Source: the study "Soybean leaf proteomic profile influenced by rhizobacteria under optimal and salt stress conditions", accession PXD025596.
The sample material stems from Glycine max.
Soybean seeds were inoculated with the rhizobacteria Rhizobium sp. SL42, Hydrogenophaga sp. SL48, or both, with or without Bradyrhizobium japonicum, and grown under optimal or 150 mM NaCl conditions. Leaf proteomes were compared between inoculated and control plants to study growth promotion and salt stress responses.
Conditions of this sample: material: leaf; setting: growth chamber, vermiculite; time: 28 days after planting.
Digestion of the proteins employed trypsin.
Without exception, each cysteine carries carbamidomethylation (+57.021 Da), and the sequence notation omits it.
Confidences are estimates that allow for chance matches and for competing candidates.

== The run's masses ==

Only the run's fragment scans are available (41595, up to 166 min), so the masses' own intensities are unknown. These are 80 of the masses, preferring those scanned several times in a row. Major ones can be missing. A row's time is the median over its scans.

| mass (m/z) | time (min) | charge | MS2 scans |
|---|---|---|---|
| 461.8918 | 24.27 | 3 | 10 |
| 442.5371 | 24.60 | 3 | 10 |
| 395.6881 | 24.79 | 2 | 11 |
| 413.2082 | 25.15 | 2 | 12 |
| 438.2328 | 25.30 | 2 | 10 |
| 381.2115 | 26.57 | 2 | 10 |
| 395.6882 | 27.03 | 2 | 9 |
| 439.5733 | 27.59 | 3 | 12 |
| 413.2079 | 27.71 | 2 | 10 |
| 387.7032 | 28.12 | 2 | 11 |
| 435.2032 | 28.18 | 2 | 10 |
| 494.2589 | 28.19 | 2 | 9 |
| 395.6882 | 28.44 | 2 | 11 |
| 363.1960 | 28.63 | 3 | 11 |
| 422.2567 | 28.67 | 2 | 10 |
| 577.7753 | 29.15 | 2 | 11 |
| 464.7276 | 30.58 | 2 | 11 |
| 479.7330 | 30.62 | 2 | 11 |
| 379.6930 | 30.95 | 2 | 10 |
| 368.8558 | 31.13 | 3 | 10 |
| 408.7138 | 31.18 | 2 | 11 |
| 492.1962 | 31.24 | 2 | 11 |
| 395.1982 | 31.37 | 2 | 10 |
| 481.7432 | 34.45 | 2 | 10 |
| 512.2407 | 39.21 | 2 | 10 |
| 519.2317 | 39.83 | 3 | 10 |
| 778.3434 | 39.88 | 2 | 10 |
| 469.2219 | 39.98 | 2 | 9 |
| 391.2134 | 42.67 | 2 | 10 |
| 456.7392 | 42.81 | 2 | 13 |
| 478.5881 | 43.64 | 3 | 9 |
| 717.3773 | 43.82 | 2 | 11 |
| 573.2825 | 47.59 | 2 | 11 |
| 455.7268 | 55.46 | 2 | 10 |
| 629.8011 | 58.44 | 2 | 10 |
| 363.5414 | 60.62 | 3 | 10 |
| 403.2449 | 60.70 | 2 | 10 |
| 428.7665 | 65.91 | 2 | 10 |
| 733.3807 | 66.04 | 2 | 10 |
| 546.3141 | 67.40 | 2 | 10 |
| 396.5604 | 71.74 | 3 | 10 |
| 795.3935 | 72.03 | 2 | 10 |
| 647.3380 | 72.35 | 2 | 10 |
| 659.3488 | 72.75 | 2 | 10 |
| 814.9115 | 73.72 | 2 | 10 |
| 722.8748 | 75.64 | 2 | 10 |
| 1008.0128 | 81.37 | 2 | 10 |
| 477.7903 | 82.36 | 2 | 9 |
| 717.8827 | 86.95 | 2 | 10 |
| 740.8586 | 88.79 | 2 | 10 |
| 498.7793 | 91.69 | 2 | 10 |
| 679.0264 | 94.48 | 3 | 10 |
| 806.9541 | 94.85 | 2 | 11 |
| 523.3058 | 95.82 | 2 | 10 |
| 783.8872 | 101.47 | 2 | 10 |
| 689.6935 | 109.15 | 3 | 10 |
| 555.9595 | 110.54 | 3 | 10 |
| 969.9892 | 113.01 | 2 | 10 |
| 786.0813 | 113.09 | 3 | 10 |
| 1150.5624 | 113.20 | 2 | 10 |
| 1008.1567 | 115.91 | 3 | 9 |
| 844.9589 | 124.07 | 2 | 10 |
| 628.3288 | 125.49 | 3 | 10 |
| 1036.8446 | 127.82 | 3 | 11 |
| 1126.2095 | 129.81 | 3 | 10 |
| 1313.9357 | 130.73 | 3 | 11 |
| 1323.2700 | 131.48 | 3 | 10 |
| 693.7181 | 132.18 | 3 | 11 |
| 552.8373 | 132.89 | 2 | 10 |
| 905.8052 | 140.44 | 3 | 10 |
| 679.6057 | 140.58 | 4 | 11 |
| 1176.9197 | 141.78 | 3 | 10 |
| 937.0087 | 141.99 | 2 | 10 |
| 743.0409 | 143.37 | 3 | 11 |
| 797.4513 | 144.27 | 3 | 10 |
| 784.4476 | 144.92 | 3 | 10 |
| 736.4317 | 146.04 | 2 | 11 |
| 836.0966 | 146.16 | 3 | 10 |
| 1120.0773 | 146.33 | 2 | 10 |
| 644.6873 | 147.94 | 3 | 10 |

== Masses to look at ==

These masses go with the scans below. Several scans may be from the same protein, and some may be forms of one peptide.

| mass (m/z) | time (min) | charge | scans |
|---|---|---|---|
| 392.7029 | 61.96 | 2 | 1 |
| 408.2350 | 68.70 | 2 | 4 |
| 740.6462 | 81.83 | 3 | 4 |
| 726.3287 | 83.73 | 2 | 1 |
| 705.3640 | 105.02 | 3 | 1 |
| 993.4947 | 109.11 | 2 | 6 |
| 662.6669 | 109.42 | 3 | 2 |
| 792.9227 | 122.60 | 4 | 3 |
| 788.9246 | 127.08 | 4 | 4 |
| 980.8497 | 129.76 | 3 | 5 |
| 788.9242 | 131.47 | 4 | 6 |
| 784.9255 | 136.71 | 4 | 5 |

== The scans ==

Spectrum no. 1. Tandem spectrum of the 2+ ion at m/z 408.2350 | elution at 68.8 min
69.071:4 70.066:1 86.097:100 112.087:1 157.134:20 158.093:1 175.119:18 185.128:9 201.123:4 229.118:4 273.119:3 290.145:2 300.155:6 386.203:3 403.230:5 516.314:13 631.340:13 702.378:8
Peptide call: IADILDR [0.50] / IADIIDR [0.50]
Protein: Inositol methyltransferase (LOC100812768, G9I8U0)
Identified fragments (top candidate):
mz,ion
86.097,imm(L/I)
157.134,a(2)
175.119,y(1)
631.340,y(5)
516.314,y(4)
185.128,b(2)
702.378,y(6)
300.155,b(3)
403.230,y(3)
201.123,internal DI-CO
229.118,internal DI
273.119,y(2)-NH3
386.203,y(3)-NH3
290.145,y(2)
158.093,y(1)-NH3
112.087,imm(R-NH3)

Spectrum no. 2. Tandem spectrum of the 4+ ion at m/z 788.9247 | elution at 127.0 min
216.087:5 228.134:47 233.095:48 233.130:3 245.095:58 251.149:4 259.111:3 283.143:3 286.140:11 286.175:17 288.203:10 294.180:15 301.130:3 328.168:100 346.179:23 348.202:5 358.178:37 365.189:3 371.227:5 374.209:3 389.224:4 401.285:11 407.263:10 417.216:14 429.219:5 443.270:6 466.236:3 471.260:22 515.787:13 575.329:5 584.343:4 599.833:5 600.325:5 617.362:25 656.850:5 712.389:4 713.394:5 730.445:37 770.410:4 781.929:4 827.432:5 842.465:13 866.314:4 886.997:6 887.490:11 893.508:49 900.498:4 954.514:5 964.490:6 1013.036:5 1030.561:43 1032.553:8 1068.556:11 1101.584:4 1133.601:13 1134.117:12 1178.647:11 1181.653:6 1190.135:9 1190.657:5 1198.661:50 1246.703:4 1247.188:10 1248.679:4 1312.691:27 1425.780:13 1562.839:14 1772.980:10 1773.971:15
Peptide call: MTLAPM[Oxidation]LLLENHPIHLNPAHYISEIIR [0.99]
Protein: Inositol methyltransferase (LOC100812768, G9I8U0)
Identified fragments:
mz,ion
328.168,b(3)-H2O
245.095,internal PM[Oxidation]
1198.661,y(10)
893.508,y(7)
233.095,b(2)
228.134,internal LN
1030.561,y(8)
730.445,y(6)
358.178,internal PM[Oxidation]L
1312.691,y(11)
617.362,y(5)
346.179,b(3)
471.260,internal PM[Oxidation]LL
286.175,internal TLA
1773.971,y(15) 13C
417.216,b(4)
1562.839,y(13)
1425.780,y(12)
1133.601,y(19)²⁺
515.787,y(8)²⁺
401.285,y(3)
1068.556,y(18)-NH3²⁺
1772.980,y(15)
288.203,y(2)
1190.135,y(20)²⁺
886.997,y(15)²⁺
656.850,y(11)²⁺
348.202,internal HPI
713.394,y(12)²⁺
600.325,y(5)-NH3
599.833,y(10)²⁺
575.329,internal PIHLN
429.219,internal LAPM[Oxidation]
781.929,y(13)²⁺
584.343,internal PM[Oxidation]LLL
1246.703,y(21)²⁺
389.224,a(4)
251.149,internal IH
374.209,internal M[Oxidation]LL
301.130,internal HY

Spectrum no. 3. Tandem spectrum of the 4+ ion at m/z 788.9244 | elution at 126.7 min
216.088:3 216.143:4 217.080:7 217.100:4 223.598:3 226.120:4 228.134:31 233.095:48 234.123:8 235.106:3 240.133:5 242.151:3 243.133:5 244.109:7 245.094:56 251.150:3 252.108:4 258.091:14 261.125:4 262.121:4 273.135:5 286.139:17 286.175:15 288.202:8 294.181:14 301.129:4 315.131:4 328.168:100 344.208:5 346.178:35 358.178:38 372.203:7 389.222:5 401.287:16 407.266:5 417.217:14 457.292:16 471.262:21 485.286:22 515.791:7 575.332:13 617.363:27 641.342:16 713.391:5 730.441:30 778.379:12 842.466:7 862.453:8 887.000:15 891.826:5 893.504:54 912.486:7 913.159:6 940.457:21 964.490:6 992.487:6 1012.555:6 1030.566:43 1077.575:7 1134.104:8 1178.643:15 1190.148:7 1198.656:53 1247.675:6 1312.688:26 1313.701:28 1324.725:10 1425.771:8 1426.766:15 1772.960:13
The same precursor as scan 2 and at about the same time. Shared peaks include that scan's y(8)²⁺, y(10), y(11), y(12), y(12)²⁺, y(15), y(15)²⁺ and y(20)²⁺.
Peptide call: MTLAPM[Oxidation]LLLENHPIHLNPAHYISEIIR [0.99]
Protein: Inositol methyltransferase (LOC100812768, G9I8U0)
Identified fragments:
mz,ion
328.168,b(3)-H2O
245.094,internal PM[Oxidation]
893.504,y(7)
1198.656,y(10)
233.095,b(2)
1030.566,y(8)
358.178,internal PM[Oxidation]L
346.178,b(3)
228.134,internal LN
730.441,y(6)
1313.701,y(11) 13C
617.363,y(5)
1312.688,y(11)
471.262,internal PM[Oxidation]LL
401.287,y(3)
286.175,internal TLA
887.000,y(15)²⁺
417.217,b(4)
1772.960,y(15)
575.332,internal PIHLN
288.202,y(2)
1425.771,y(12)
515.791,y(8)²⁺
912.486,b(16)-NH3²⁺
217.080,internal SE
1190.148,y(20)²⁺
1012.555,y(17)²⁺
389.222,a(4)
713.391,y(12)²⁺
273.135,internal HY-CO
243.133,internal LE
301.129,internal HY
217.100,internal PM[Oxidation]-CO
252.108,internal NH
261.125,internal M[Oxidation]L
251.150,internal IH

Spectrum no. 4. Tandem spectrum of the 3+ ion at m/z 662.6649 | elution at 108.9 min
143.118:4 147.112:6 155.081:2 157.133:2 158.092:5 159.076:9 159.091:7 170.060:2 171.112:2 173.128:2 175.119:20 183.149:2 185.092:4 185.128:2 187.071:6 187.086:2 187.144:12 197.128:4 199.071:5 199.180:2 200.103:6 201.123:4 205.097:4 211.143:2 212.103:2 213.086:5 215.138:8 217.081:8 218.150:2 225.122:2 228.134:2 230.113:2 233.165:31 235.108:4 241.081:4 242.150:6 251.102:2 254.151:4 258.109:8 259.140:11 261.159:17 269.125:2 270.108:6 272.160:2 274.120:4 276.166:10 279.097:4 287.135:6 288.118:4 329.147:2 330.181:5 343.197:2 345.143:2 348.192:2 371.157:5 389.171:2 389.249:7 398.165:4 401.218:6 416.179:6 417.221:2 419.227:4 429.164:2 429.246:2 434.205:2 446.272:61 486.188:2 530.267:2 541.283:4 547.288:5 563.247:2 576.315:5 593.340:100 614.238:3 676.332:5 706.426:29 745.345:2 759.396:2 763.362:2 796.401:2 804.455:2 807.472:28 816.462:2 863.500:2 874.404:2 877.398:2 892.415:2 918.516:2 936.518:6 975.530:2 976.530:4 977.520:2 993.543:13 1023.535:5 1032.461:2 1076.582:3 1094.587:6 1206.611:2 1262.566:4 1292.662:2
Peptide call: IFSAQESETGETLFGLTR [0.99]
Protein: Inositol methyltransferase (LOC100812768, G9I8U0)
Identified fragments:
mz,ion
593.340,y(5)
446.272,y(4)
233.165,a(2)
706.426,y(6)
807.472,y(7)
175.119,y(1)
261.159,b(2)
993.543,y(9)
187.144,internal TL-CO
259.140,y(2)-NH3
276.166,y(2)
159.076,internal SA
217.081,internal ES
215.138,internal TL
258.109,internal QE
389.249,y(3)
270.108,internal ETG-H2O
187.071,internal GE
1094.587,y(10)
200.103,internal AQ
401.218,b(4)-H2O
936.518,y(8)
416.179,internal SAQE
287.135,internal SAQ
547.288,b(5)
576.315,y(5)-NH3
199.071,internal ES-H2O
676.332,b(6)
330.181,b(3)-H2O
158.092,y(1)-NH3
288.118,internal ETG
205.097,internal FG
235.108,internal FS
254.151,internal GLT-H2O
197.128,internal TL-H2O
143.118,internal GL-CO
419.227,b(4)
1076.582,y(10)-H2O
429.246,y(4)-NH3
975.530,y(9)-H2O
348.192,b(3)
171.112,internal GL
1206.611,y(11)-NH3
269.125,internal SAQ-H2O
345.143,internal QES
763.362,b(7)
530.267,b(5)-NH3
272.160,internal GLT
329.147,internal AQE
434.205,internal FSAQ
230.113,internal QE-CO
745.345,b(7)-H2O
1032.461,b(10)-H2O

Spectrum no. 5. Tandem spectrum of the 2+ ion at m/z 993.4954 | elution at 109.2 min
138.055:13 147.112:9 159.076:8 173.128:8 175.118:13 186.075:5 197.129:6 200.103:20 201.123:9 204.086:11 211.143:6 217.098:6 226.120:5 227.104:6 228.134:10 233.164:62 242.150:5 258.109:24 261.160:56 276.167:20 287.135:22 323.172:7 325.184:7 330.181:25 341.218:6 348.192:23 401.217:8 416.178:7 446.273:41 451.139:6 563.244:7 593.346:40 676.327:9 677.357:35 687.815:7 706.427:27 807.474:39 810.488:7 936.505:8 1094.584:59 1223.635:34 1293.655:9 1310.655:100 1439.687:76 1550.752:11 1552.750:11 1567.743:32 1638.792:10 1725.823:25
Same neutral mass as scan 4, in a different charge state and at about the same time. Recurring here: that scan's y(1), y(2), y(4), y(5), y(6), y(7), y(8) and y(10).
Peptide call: IFSAQESETGETLFGLTR [0.99]
Protein: Inositol methyltransferase (LOC100812768, G9I8U0)
Identified fragments:
mz,ion
1310.655,y(12)
1439.687,y(13)
233.164,a(2)
1094.584,y(10)
261.160,b(2)
446.273,y(4)
593.346,y(5)
807.474,y(7)
1223.635,y(11)
1567.743,y(14)
706.427,y(6)
1725.823,y(16)
330.181,b(3)-H2O
258.109,internal QE
348.192,b(3)
287.135,internal SAQ
276.167,y(2)
200.103,internal AQ
175.118,y(1)
1550.752,y(14)-NH3
1638.792,y(15)
676.327,b(6)
1293.655,y(12)-NH3
936.505,y(8)
159.076,internal SA
401.217,b(4)-H2O
416.178,internal SAQE

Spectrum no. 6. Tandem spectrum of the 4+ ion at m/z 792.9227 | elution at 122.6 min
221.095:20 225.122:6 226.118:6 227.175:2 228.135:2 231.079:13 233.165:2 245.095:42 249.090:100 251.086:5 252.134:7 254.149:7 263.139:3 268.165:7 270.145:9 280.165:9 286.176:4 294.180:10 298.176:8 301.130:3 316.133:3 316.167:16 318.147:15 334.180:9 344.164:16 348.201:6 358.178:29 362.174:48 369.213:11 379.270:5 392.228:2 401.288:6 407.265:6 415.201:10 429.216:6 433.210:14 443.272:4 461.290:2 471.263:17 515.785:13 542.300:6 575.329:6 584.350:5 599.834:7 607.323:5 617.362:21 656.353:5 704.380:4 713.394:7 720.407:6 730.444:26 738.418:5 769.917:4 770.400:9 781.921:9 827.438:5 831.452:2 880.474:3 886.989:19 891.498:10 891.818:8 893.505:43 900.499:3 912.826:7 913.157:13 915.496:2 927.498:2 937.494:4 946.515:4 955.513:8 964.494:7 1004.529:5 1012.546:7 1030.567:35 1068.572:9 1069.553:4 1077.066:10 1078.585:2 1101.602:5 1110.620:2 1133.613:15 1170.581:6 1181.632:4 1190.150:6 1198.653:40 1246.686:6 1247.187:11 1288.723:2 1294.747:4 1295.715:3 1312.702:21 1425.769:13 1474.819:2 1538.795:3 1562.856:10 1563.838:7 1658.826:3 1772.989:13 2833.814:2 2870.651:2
Relative to scan 2, the neutral mass is about 15.99 Da heavier. The peaks in common include that scan's y(12)²⁺, y(13), y(13)²⁺, y(15), y(15)²⁺, y(19)²⁺, y(20)²⁺ and y(21)²⁺. Moved by the same mass: that scan's b(2) to 249.090, b(3) to 362.174, b(4) to 433.210.
Peptide call: M[Oxidation]TLAPM[Oxidation]LLLENHPIHLNPAHYISEIIR [0.99]
Protein: Inositol methyltransferase (LOC100812768, G9I8U0)
Identified fragments:
mz,ion
249.090,b(2)
362.174,b(3)
893.505,y(7)
245.095,internal PM[Oxidation]
1198.653,y(10)
1030.567,y(8)
358.178,internal PM[Oxidation]L
730.444,y(6)
1312.702,y(11)
617.362,y(5)
221.095,a(2)
886.989,y(15)²⁺
471.263,internal PM[Oxidation]LL
344.164,b(3)-H2O
1133.613,y(19)²⁺
433.210,b(4)
913.157,y(23)³⁺ 13C
1425.769,y(12)
515.785,y(8)²⁺
231.079,b(2)-H2O
1772.989,y(15)
1247.187,y(21)²⁺ 13C
369.213,b(4)-CH4SO
415.201,b(4)-H2O
1077.066,y(18)²⁺
1562.856,y(13)
334.180,a(3)
781.921,y(13)²⁺
955.513,y(16)²⁺
298.176,b(3)-CH4SO
599.834,y(10)²⁺
268.165,internal TLA-H2O
713.394,y(12)²⁺
1012.546,y(17)²⁺
912.826,y(23)³⁺
1190.150,y(20)²⁺
401.288,y(3)
348.201,internal HPI
429.216,internal LAPM[Oxidation]
575.329,internal PIHLN
1246.686,y(21)²⁺
542.300,y(9)-H2O²⁺
1101.602,y(9)
584.350,internal PM[Oxidation]LLL
1181.632,y(10)-NH3
946.515,y(16)-H2O²⁺
286.176,internal TLA
704.380,y(12)-H2O²⁺
316.133,internal APM[Oxidation]
880.474,y(22)³⁺
301.130,internal HY
227.175,internal LL
228.135,internal LN
831.452,y(21)³⁺

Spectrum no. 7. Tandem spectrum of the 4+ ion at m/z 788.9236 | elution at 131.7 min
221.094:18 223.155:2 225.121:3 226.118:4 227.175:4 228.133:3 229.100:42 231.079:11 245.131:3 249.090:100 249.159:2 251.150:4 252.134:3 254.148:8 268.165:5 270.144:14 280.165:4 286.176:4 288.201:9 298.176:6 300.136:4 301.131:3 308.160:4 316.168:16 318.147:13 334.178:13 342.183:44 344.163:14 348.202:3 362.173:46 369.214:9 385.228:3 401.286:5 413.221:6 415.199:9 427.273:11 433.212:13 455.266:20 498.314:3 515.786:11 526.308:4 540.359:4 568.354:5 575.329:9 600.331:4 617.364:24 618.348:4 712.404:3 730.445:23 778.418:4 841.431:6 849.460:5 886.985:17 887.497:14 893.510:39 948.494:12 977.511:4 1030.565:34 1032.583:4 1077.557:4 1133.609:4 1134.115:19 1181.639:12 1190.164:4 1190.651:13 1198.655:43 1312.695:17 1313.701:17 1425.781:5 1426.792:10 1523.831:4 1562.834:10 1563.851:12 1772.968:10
The same precursor as scan 3, but 5 min later. A modification may sit on another residue here, which would move the fragments between the two sites. Shared peaks include that scan's y(8), y(8)²⁺, y(10), y(11), y(12), y(15), y(15)²⁺ and y(20)²⁺.
Peptide call: M[Oxidation]TLAPMLLLENHPIHLNPAHYISEIIR [0.99]
Protein: Inositol methyltransferase (LOC100812768, G9I8U0)
Identified fragments:
mz,ion
249.090,b(2)
362.173,b(3)
342.183,internal PML
1198.655,y(10)
229.100,internal PM
893.510,y(7)
1030.565,y(8)
617.364,y(5)
730.445,y(6)
455.266,internal PMLL
221.094,a(2)
1313.701,y(11) 13C
886.985,y(15)²⁺
1312.695,y(11)
344.163,b(3)-H2O
334.178,a(3)
433.212,b(4)
1181.639,y(10)-NH3
231.079,b(2)-H2O
515.786,y(8)²⁺
1772.968,y(15)
1562.834,y(13)
575.329,internal PIHLN
369.214,b(4)-CH4SO
288.201,y(2)
415.199,b(4)-H2O
413.221,internal LAPM
298.176,b(3)-CH4SO
568.354,internal PMLLL
401.286,y(3)
268.165,internal TLA-H2O
1425.781,y(12)
286.176,internal TLA
600.331,y(5)-NH3
300.136,internal APM
227.175,internal LL
1190.164,y(20)²⁺
1133.609,y(19)²⁺
251.150,internal IH
228.133,internal LN
301.131,internal HY
348.202,internal HPI
245.131,internal ML
223.155,internal IH-CO

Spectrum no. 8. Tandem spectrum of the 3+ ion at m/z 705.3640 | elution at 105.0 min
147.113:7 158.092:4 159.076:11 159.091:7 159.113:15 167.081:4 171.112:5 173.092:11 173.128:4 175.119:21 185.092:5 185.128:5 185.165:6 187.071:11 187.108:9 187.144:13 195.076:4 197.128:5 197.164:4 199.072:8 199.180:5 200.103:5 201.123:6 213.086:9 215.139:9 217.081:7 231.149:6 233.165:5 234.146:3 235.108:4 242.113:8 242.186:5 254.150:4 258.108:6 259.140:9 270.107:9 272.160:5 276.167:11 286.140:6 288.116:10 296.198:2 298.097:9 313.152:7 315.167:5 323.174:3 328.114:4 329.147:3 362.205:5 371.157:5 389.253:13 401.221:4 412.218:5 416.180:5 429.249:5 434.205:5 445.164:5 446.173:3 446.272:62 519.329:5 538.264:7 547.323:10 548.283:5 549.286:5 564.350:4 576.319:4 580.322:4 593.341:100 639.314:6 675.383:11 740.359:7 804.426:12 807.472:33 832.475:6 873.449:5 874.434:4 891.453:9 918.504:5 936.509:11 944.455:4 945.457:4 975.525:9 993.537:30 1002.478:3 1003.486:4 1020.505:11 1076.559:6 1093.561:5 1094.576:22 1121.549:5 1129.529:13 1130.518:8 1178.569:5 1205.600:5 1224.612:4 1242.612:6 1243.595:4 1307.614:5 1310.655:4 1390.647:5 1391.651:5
Compared with scan 5, the neutral mass is about 128.09 Da heavier. Recurring here: scan 5's y(1), y(2), y(4), y(5), y(7), y(8), y(10) and y(12). Moved by the same mass: that scan's b(2) to 389.253 (b(3) here), b(6) to 804.426 (b(7) here).
Peptide call: KIFSAQESETGETLFGLTR [0.99]
Protein: Inositol methyltransferase (LOC100812768, G9I8U0)
Identified fragments:
mz,ion
593.341,y(5)
446.272,y(4)
807.472,y(7)
993.537,y(9)
1094.576,y(10)
175.119,y(1)
187.144,internal TL-CO
389.253,b(3)
804.426,b(7)
936.509,y(8)
276.167,y(2)
159.076,internal SA
675.383,b(6)
187.071,internal GE
1020.505,b(9)
547.323,b(5)
891.453,b(8)
259.140,y(2)-NH3
215.139,internal TL
975.525,y(9)-H2O
199.072,internal ES-H2O
217.081,internal ES
258.108,internal QE
362.205,internal TLF
1178.569,b(11)
429.249,y(4)-NH3
918.504,y(8)-H2O
242.186,b(2)
416.180,internal SAQE
171.112,internal GL
1307.614,b(12)
519.329,a(5)
1121.549,b(10)
200.103,internal AQ
434.205,internal FSAQ
272.160,internal GLT
873.449,b(8)-H2O
1391.651,b(13)-H2O 13C
1390.647,b(13)-H2O
197.128,internal TL-H2O
158.092,y(1)-NH3
254.150,internal GLT-H2O
1310.655,y(12)
235.108,internal FS
874.434,b(8)-NH3
576.319,y(5)-NH3
329.147,internal AQE

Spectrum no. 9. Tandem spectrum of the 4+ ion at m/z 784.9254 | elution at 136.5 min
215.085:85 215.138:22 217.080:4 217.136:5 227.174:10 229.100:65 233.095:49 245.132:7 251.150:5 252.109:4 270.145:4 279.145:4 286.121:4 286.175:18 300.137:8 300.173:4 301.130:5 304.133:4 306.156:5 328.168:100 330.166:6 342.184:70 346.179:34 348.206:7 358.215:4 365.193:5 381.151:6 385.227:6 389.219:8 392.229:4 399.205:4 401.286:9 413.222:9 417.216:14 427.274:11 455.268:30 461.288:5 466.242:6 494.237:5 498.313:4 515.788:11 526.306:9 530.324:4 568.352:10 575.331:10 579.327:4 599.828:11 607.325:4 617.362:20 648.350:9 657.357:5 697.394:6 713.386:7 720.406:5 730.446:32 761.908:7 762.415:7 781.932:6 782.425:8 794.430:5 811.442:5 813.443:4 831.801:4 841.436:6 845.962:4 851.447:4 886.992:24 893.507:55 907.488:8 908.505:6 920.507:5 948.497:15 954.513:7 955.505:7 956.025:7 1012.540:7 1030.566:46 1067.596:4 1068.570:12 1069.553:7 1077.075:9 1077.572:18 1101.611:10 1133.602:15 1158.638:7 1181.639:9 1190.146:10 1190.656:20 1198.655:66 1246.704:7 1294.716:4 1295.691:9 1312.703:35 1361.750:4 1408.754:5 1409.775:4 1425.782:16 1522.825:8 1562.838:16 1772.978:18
Compared with scan 7, this peptide measures about 15.99 Da lighter. The peaks in common include scan 7's y(10), y(11), y(12), y(13), y(15), y(15)²⁺, y(19)²⁺ and y(20)²⁺. Moved by the same mass: that scan's b(2) to 233.095, b(3) to 346.179, b(4) to 417.216.
Peptide call: MTLAPMLLLENHPIHLNPAHYISEIIR [0.99]
Protein: Inositol methyltransferase (LOC100812768, G9I8U0)
Identified fragments:
mz,ion
328.168,b(3)-H2O
215.085,b(2)-H2O
342.184,internal PML
1198.655,y(10)
229.100,internal PM
893.507,y(7)
233.095,b(2)
1030.566,y(8)
1312.703,y(11)
346.179,b(3)
730.446,y(6)
455.268,internal PMLL
886.992,y(15)²⁺
215.138,internal TL
617.362,y(5)
1190.656,y(20)²⁺ 13C
286.175,internal TLA
1772.978,y(15)
1077.572,y(18)²⁺ 13C
1425.782,y(12)
1562.838,y(13)
1133.602,y(19)²⁺
417.216,b(4)
515.788,y(8)²⁺
599.828,y(10)²⁺
575.331,internal PIHLN
568.352,internal PMLLL
1101.611,y(9)
1190.146,y(20)²⁺
227.174,internal LL
401.286,y(3)
413.222,internal LAPM
1181.639,y(10)-NH3
1077.075,y(18)²⁺
1295.691,y(11)-NH3
907.488,y(23)³⁺
300.137,internal APM
389.219,a(4)
1246.704,y(21)²⁺
713.386,y(12)²⁺
1012.540,y(17)²⁺
245.132,internal ML
697.394,internal PMLLLE
781.932,y(13)²⁺
381.151,internal ENH
330.166,internal ISE
1408.754,y(12)-NH3
365.193,internal HLN
494.237,internal LENH
251.150,internal IH
301.130,internal HY
306.156,internal PAH
217.136,internal ML-CO
461.288,internal PIHL
252.109,internal NH
217.080,internal SE
358.215,internal MLL
530.324,y(4)
399.205,b(4)-H2O

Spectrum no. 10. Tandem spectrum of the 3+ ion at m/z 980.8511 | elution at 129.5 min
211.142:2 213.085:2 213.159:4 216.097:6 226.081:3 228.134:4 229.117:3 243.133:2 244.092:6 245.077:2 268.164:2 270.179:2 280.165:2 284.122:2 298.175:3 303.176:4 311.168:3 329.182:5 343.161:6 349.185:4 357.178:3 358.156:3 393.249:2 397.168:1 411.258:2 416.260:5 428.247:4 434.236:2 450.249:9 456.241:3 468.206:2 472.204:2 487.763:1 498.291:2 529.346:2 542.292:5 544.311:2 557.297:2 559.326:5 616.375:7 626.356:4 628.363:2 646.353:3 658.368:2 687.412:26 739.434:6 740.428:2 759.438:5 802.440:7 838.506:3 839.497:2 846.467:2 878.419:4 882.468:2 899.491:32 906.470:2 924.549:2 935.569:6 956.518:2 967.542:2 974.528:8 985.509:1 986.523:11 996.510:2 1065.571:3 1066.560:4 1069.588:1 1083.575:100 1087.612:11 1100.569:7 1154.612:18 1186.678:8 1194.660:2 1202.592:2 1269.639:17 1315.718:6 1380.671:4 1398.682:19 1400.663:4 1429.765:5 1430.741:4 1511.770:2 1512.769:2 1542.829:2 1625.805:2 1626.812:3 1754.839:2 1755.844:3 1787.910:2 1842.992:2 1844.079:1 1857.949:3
Peptide call: YGKPLSLSQIVENIEDAPSPDASLLQR [0.99]
Protein: Inositol methyltransferase (LOC100812768, G9I8U0)
Identified fragments:
mz,ion
1083.575,y(10)
899.491,y(8)
687.412,y(6)
1398.682,y(13)
1154.612,y(11)
1269.639,y(12)
986.523,y(9)
1087.612,b(10)
450.249,y(8)²⁺
974.528,b(9)
1186.678,b(11)
802.440,y(7)
616.375,y(5)
1315.718,b(12)
343.161,internal VEN
244.092,internal EN
216.097,internal SQ
759.438,b(7)
329.182,internal LSQ
1429.765,b(13)
559.326,b(5)
542.292,y(10)²⁺
416.260,y(3)
303.176,y(2)
213.159,internal IV
349.185,b(3)
228.134,internal NI
1380.671,y(13)-H2O
428.247,internal SQIV
357.178,internal ENI
358.156,internal IED
311.168,internal LSQ-H2O
1065.571,y(10)-H2O
229.117,internal VE
1857.949,b(17)
456.241,internal IVEN
298.175,internal PLS
226.081,internal EN-H2O
1755.844,y(16) 13C
646.353,b(6)
1626.812,y(15) 13C
284.122,internal DAP
1512.769,y(14) 13C
956.518,b(9)-H2O
1511.770,y(14)
529.346,y(4)
213.085,internal PD
1625.805,y(15)
1754.839,y(16)
211.142,internal PL
846.467,b(8)
243.133,internal IE
468.206,internal PSPDA
411.258,internal PLSL
544.311,b(10)²⁺
882.468,y(8)-NH3
658.368,b(12)²⁺
498.291,internal PLSLS
280.165,b(5)²⁺
472.204,internal NIED
245.077,internal ED
487.763,b(9)²⁺
397.168,internal PSPD

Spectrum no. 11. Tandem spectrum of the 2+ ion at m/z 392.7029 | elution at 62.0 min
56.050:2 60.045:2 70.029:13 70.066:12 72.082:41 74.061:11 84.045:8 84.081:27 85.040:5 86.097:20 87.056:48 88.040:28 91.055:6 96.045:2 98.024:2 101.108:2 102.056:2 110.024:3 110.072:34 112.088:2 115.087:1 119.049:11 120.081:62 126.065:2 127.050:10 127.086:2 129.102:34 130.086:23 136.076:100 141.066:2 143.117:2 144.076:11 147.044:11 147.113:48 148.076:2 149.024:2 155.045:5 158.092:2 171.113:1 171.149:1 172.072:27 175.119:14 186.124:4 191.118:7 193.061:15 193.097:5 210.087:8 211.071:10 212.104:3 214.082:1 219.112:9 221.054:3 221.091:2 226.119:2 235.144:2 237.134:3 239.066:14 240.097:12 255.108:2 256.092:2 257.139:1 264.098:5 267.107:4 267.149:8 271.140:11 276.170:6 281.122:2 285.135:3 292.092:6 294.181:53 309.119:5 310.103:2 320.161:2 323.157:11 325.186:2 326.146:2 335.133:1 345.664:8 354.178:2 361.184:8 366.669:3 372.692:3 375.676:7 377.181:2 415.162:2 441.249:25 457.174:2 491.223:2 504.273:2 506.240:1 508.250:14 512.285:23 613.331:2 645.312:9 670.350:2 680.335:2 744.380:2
Peptide call: NGTAFFK [0.99]
Protein: Inositol methyltransferase (LOC100812768, G9I8U0)
Identified fragments:
mz,ion
120.081,imm(F)
294.181,y(2)
87.056,a(1)
147.113,y(1)
129.102,y(1)-H2O
84.081,imm(K-NH3)
172.072,b(2)
441.249,y(3)
130.086,y(1)-NH3
512.285,y(4)
74.061,imm(T)
144.076,a(2)
276.170,y(2)-H2O
155.045,b(2)-NH3
670.350,y(6)
320.161,internal TAF
256.092,b(3)-NH3
377.181,internal GTAF
326.146,b(4)-H2O
101.108,imm(K)
255.108,b(3)-H2O
613.331,y(5)
491.223,b(5)
Likely also present: YGNVVHFGER, 3+, precursor 393.20. Ions: y(1) 175.119, b(2) 221.091, b(3) 335.133, y(3) 361.184, y(4) 508.250, y(5) 645.312, y(6) 744.380

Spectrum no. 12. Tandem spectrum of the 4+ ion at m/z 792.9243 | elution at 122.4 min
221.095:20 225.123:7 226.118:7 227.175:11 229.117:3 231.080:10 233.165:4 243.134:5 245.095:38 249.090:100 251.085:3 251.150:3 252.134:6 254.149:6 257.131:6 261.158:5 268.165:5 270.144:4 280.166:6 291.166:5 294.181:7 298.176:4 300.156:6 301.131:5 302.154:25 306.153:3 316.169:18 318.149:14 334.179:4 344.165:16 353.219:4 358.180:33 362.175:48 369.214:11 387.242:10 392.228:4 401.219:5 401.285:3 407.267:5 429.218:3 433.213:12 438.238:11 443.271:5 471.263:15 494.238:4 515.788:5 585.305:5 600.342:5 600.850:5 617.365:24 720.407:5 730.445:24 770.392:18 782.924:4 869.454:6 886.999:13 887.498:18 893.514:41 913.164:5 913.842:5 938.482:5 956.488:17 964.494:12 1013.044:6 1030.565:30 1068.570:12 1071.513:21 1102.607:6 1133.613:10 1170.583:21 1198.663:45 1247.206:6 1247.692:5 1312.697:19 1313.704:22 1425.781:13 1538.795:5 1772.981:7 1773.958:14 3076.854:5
The same precursor as scan 6 and at about the same time. Recurring here: scan 6's y(8), y(8)²⁺, y(10), y(11), y(12), y(15), y(15)²⁺ and y(19)²⁺.
Peptide call: M[Oxidation]TLAPM[Oxidation]LLLENHPIHLNPAHYISEIIR [0.99]
Protein: Inositol methyltransferase (LOC100812768, G9I8U0)
Identified fragments:
mz,ion
249.090,b(2)
362.175,b(3)
1198.663,y(10)
893.514,y(7)
245.095,internal PM[Oxidation]
358.180,internal PM[Oxidation]L
1030.565,y(8)
617.365,y(5)
730.445,y(6)
1313.704,y(11) 13C
221.095,a(2)
1312.697,y(11)
887.498,y(15)²⁺ 13C
344.165,b(3)-H2O
471.263,internal PM[Oxidation]LL
1425.781,y(12)
886.999,y(15)²⁺
1068.570,y(18)-NH3²⁺
433.213,b(4)
369.214,b(4)-CH4SO
227.175,internal LL
438.238,y(11)³⁺
1133.613,y(19)²⁺
231.080,b(2)-H2O
225.123,internal LE-H2O
1772.981,y(15)
301.131,internal HY
243.134,internal LE
600.342,y(5)-NH3
515.788,y(8)²⁺
494.238,internal LENH
334.179,a(3)
298.176,b(3)-CH4SO
401.285,y(3)
429.218,internal LAPM[Oxidation]
251.150,internal IH

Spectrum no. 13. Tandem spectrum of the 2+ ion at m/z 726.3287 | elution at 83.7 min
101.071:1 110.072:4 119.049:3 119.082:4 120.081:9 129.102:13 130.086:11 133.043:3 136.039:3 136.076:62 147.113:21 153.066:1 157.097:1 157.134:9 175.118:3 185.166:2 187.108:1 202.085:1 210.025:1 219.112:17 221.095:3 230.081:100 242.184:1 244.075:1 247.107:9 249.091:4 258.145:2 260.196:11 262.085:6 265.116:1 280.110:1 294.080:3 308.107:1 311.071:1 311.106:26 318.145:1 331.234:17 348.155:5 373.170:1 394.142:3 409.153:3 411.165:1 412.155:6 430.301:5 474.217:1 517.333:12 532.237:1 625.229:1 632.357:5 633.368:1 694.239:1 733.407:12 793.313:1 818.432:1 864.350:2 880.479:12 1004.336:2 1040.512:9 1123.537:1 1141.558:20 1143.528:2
Peptide call: YM[Oxidation]TCFTDSVALK [0.99]
Protein: Inositol methyltransferase (LOC100812768, G9I8U0)
Identified fragments:
mz,ion
136.076,imm(Y)
311.106,b(2)
147.113,y(1)
1141.558,y(10)
331.234,y(3)
129.102,y(1)-H2O
517.333,y(5)
733.407,y(7)
880.479,y(8)
130.086,y(1)-NH3
260.196,y(2)
247.107,b(2)-CH4SO
120.081,imm(F)
1040.512,y(9)
262.085,internal TC
412.155,b(3)
430.301,y(4)
348.155,b(3)-CH4SO
632.357,y(6)
249.091,internal M[Oxidation]T
133.043,imm(C(cam))
394.142,b(3)-H2O
409.153,internal TCF
221.095,internal M[Oxidation]T-CO
258.145,internal SVA
1004.336,b(8)-H2O
308.107,internal CF
244.075,internal TC-H2O
373.170,internal DSVA
280.110,internal CF-CO
1123.537,y(10)-H2O
187.108,internal SV
242.184,y(2)-H2O

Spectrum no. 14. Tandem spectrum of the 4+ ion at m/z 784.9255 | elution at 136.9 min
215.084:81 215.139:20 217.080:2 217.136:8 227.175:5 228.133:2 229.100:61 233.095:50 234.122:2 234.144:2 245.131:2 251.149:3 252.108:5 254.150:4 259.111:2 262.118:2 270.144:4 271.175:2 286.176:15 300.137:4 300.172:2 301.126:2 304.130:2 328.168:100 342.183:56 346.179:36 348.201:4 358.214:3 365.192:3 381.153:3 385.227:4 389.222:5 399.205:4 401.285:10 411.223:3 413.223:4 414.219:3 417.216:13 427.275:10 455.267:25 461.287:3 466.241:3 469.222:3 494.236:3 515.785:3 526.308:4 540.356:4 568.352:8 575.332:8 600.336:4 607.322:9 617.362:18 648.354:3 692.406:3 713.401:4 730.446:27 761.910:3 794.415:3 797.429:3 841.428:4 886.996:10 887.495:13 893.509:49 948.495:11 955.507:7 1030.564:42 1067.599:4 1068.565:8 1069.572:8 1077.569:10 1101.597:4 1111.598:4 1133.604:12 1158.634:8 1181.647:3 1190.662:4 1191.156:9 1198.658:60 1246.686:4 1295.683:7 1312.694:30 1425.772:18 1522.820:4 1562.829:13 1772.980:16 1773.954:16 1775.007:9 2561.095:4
The same precursor as scan 9 and at about the same time. Shared peaks include that scan's y(11), y(12), y(12)²⁺, y(13), y(15), y(15)²⁺, y(19)²⁺ and y(21)²⁺.
Peptide call: MTLAPMLLLENHPIHLNPAHYISEIIR [0.99]
Protein: Inositol methyltransferase (LOC100812768, G9I8U0)
Identified fragments:
mz,ion
328.168,b(3)-H2O
215.084,b(2)-H2O
229.100,internal PM
1198.658,y(10)
342.183,internal PML
233.095,b(2)
893.509,y(7)
1030.564,y(8)
346.179,b(3)
1312.694,y(11)
730.446,y(6)
455.267,internal PMLL
215.139,internal TL
617.362,y(5)
1425.772,y(12)
1772.980,y(15)
286.176,internal TLA
1562.829,y(13)
417.216,b(4)
887.495,y(15)²⁺ 13C
1133.604,y(19)²⁺
886.996,y(15)²⁺
401.285,y(3)
575.332,internal PIHLN
1068.565,y(18)-NH3²⁺
568.352,internal PMLLL
217.136,internal ML-CO
1295.683,y(11)-NH3
955.507,y(16)²⁺
227.175,internal LL
389.222,a(4)
252.108,internal NH
348.201,internal HPI
600.336,y(5)-NH3
713.401,y(12)²⁺
1101.597,y(9)
1246.686,y(21)²⁺
300.137,internal APM
399.205,b(4)-H2O
413.223,internal LAPM
1181.647,y(10)-NH3
461.287,internal PIHL
251.149,internal IH
494.236,internal LENH
515.785,y(8)²⁺
381.153,internal ENH
358.214,internal MLL
365.192,internal HLN
271.175,y(2)-NH3
301.126,internal HY
245.131,internal ML
217.080,internal SE
228.133,internal LN

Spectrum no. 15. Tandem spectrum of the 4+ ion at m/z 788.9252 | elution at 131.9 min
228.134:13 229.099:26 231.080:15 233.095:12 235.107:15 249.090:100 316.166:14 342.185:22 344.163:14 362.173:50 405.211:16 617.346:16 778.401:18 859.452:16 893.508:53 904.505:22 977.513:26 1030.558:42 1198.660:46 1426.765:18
Same precursor as scan 2, but 5 min later. A modification may sit on another residue here, which would move the fragments between the two sites. The peaks in common include that scan's y(7), y(8) and y(10).
Peptide call: M[Oxidation]TLAPMLLLENHPIHLNPAHYISEIIR [0.60]
Protein: Inositol methyltransferase (LOC100812768, G9I8U0), if the peptide is right
Identified fragments:
mz,ion
249.090,b(2)
893.508,y(7)
362.173,b(3)
1198.660,y(10)
1030.558,y(8)
229.099,internal PM
342.185,internal PML
231.080,b(2)-H2O
344.163,b(3)-H2O
228.134,internal LN

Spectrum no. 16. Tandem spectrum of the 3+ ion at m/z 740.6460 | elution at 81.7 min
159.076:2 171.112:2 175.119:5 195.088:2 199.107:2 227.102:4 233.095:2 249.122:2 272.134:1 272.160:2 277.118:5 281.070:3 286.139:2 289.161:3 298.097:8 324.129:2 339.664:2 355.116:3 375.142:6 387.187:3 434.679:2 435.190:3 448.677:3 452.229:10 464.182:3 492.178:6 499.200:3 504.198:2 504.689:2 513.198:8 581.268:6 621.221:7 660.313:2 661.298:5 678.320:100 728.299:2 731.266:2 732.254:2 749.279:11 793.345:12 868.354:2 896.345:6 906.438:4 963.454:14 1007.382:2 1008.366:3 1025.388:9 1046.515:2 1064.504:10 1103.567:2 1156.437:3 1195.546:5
Peptide call: CHGHEQFEMTGLDPEYNR [0.99]
Protein: Inositol methyltransferase (LOC100812768, G9I8U0)
Identified fragments:
mz,ion
678.320,y(5)
963.454,y(8)
793.345,y(6)
749.279,b(6)
452.229,y(3)
1064.504,y(9)
1025.388,b(8)
513.198,b(8)²⁺
298.097,b(2)
621.221,b(5)
375.142,b(6)²⁺
492.178,b(4)
581.268,y(4)
896.345,b(7)
175.119,y(1)
277.118,internal FE
661.298,y(5)-NH3
1195.546,y(10)
906.438,y(7)
227.102,internal PE
387.187,internal TGLD
1156.437,b(9)
355.116,b(3)
448.677,b(7)²⁺
464.182,a(4)
289.161,y(2)
1008.366,b(8)-NH3
233.095,internal MT
159.076,internal TG
732.254,b(6)-NH3
249.122,internal FE-CO
504.198,b(8)-H2O²⁺
731.266,b(6)-H2O
171.112,internal GL
504.689,b(8)-NH3²⁺
286.139,internal GLD
339.664,y(5)²⁺
199.107,internal PE-CO
195.088,internal HG
1007.382,b(8)-H2O
324.129,internal GHE
868.354,a(7)
660.313,y(5)-H2O
272.160,internal TGL
272.134,y(2)-NH3

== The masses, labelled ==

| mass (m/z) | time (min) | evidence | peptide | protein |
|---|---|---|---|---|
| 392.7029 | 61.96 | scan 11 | NGTAFFK | Inositol methyltransferase (G9I8U0) |
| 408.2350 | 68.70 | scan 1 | IADILDR (I or L uncertain) | Inositol methyltransferase (G9I8U0) |
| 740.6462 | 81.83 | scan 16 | CHGHEQFEMTGLDPEYNR | Inositol methyltransferase (G9I8U0) |
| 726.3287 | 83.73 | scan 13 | YM[Oxidation]TCFTDSVALK | Inositol methyltransferase (G9I8U0) |
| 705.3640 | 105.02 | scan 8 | KIFSAQESETGETLFGLTR | Inositol methyltransferase (G9I8U0) |
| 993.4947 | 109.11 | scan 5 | IFSAQESETGETLFGLTR | Inositol methyltransferase (G9I8U0) |
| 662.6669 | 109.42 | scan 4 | IFSAQESETGETLFGLTR | Inositol methyltransferase (G9I8U0) |
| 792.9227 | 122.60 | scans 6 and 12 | M[Oxidation]TLAPM[Oxidation]LLLENHPIHLNPAHYISEIIR | Inositol methyltransferase (G9I8U0) |
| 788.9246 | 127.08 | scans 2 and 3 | MTLAPM[Oxidation]LLLENHPIHLNPAHYISEIIR | Inositol methyltransferase (G9I8U0) |
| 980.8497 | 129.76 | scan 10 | YGKPLSLSQIVENIEDAPSPDASLLQR | Inositol methyltransferase (G9I8U0) |
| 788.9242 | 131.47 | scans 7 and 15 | M[Oxidation]TLAPMLLLENHPIHLNPAHYISEIIR | Inositol methyltransferase (G9I8U0) |
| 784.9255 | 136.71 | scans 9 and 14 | MTLAPMLLLENHPIHLNPAHYISEIIR | Inositol methyltransferase (G9I8U0) |

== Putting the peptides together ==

- Scans 1, 2, 3, 4, 5, 6, 7, 8, 9, 10, 11, 12, 13, 14 and 16: 8 peptides of Inositol methyltransferase (LOC100812768, G9I8U0). These scans cover residues 34-45, 52-85, 94-112, 123-149 and 154-178 of its 369 residues. Scan 15 may belong here too.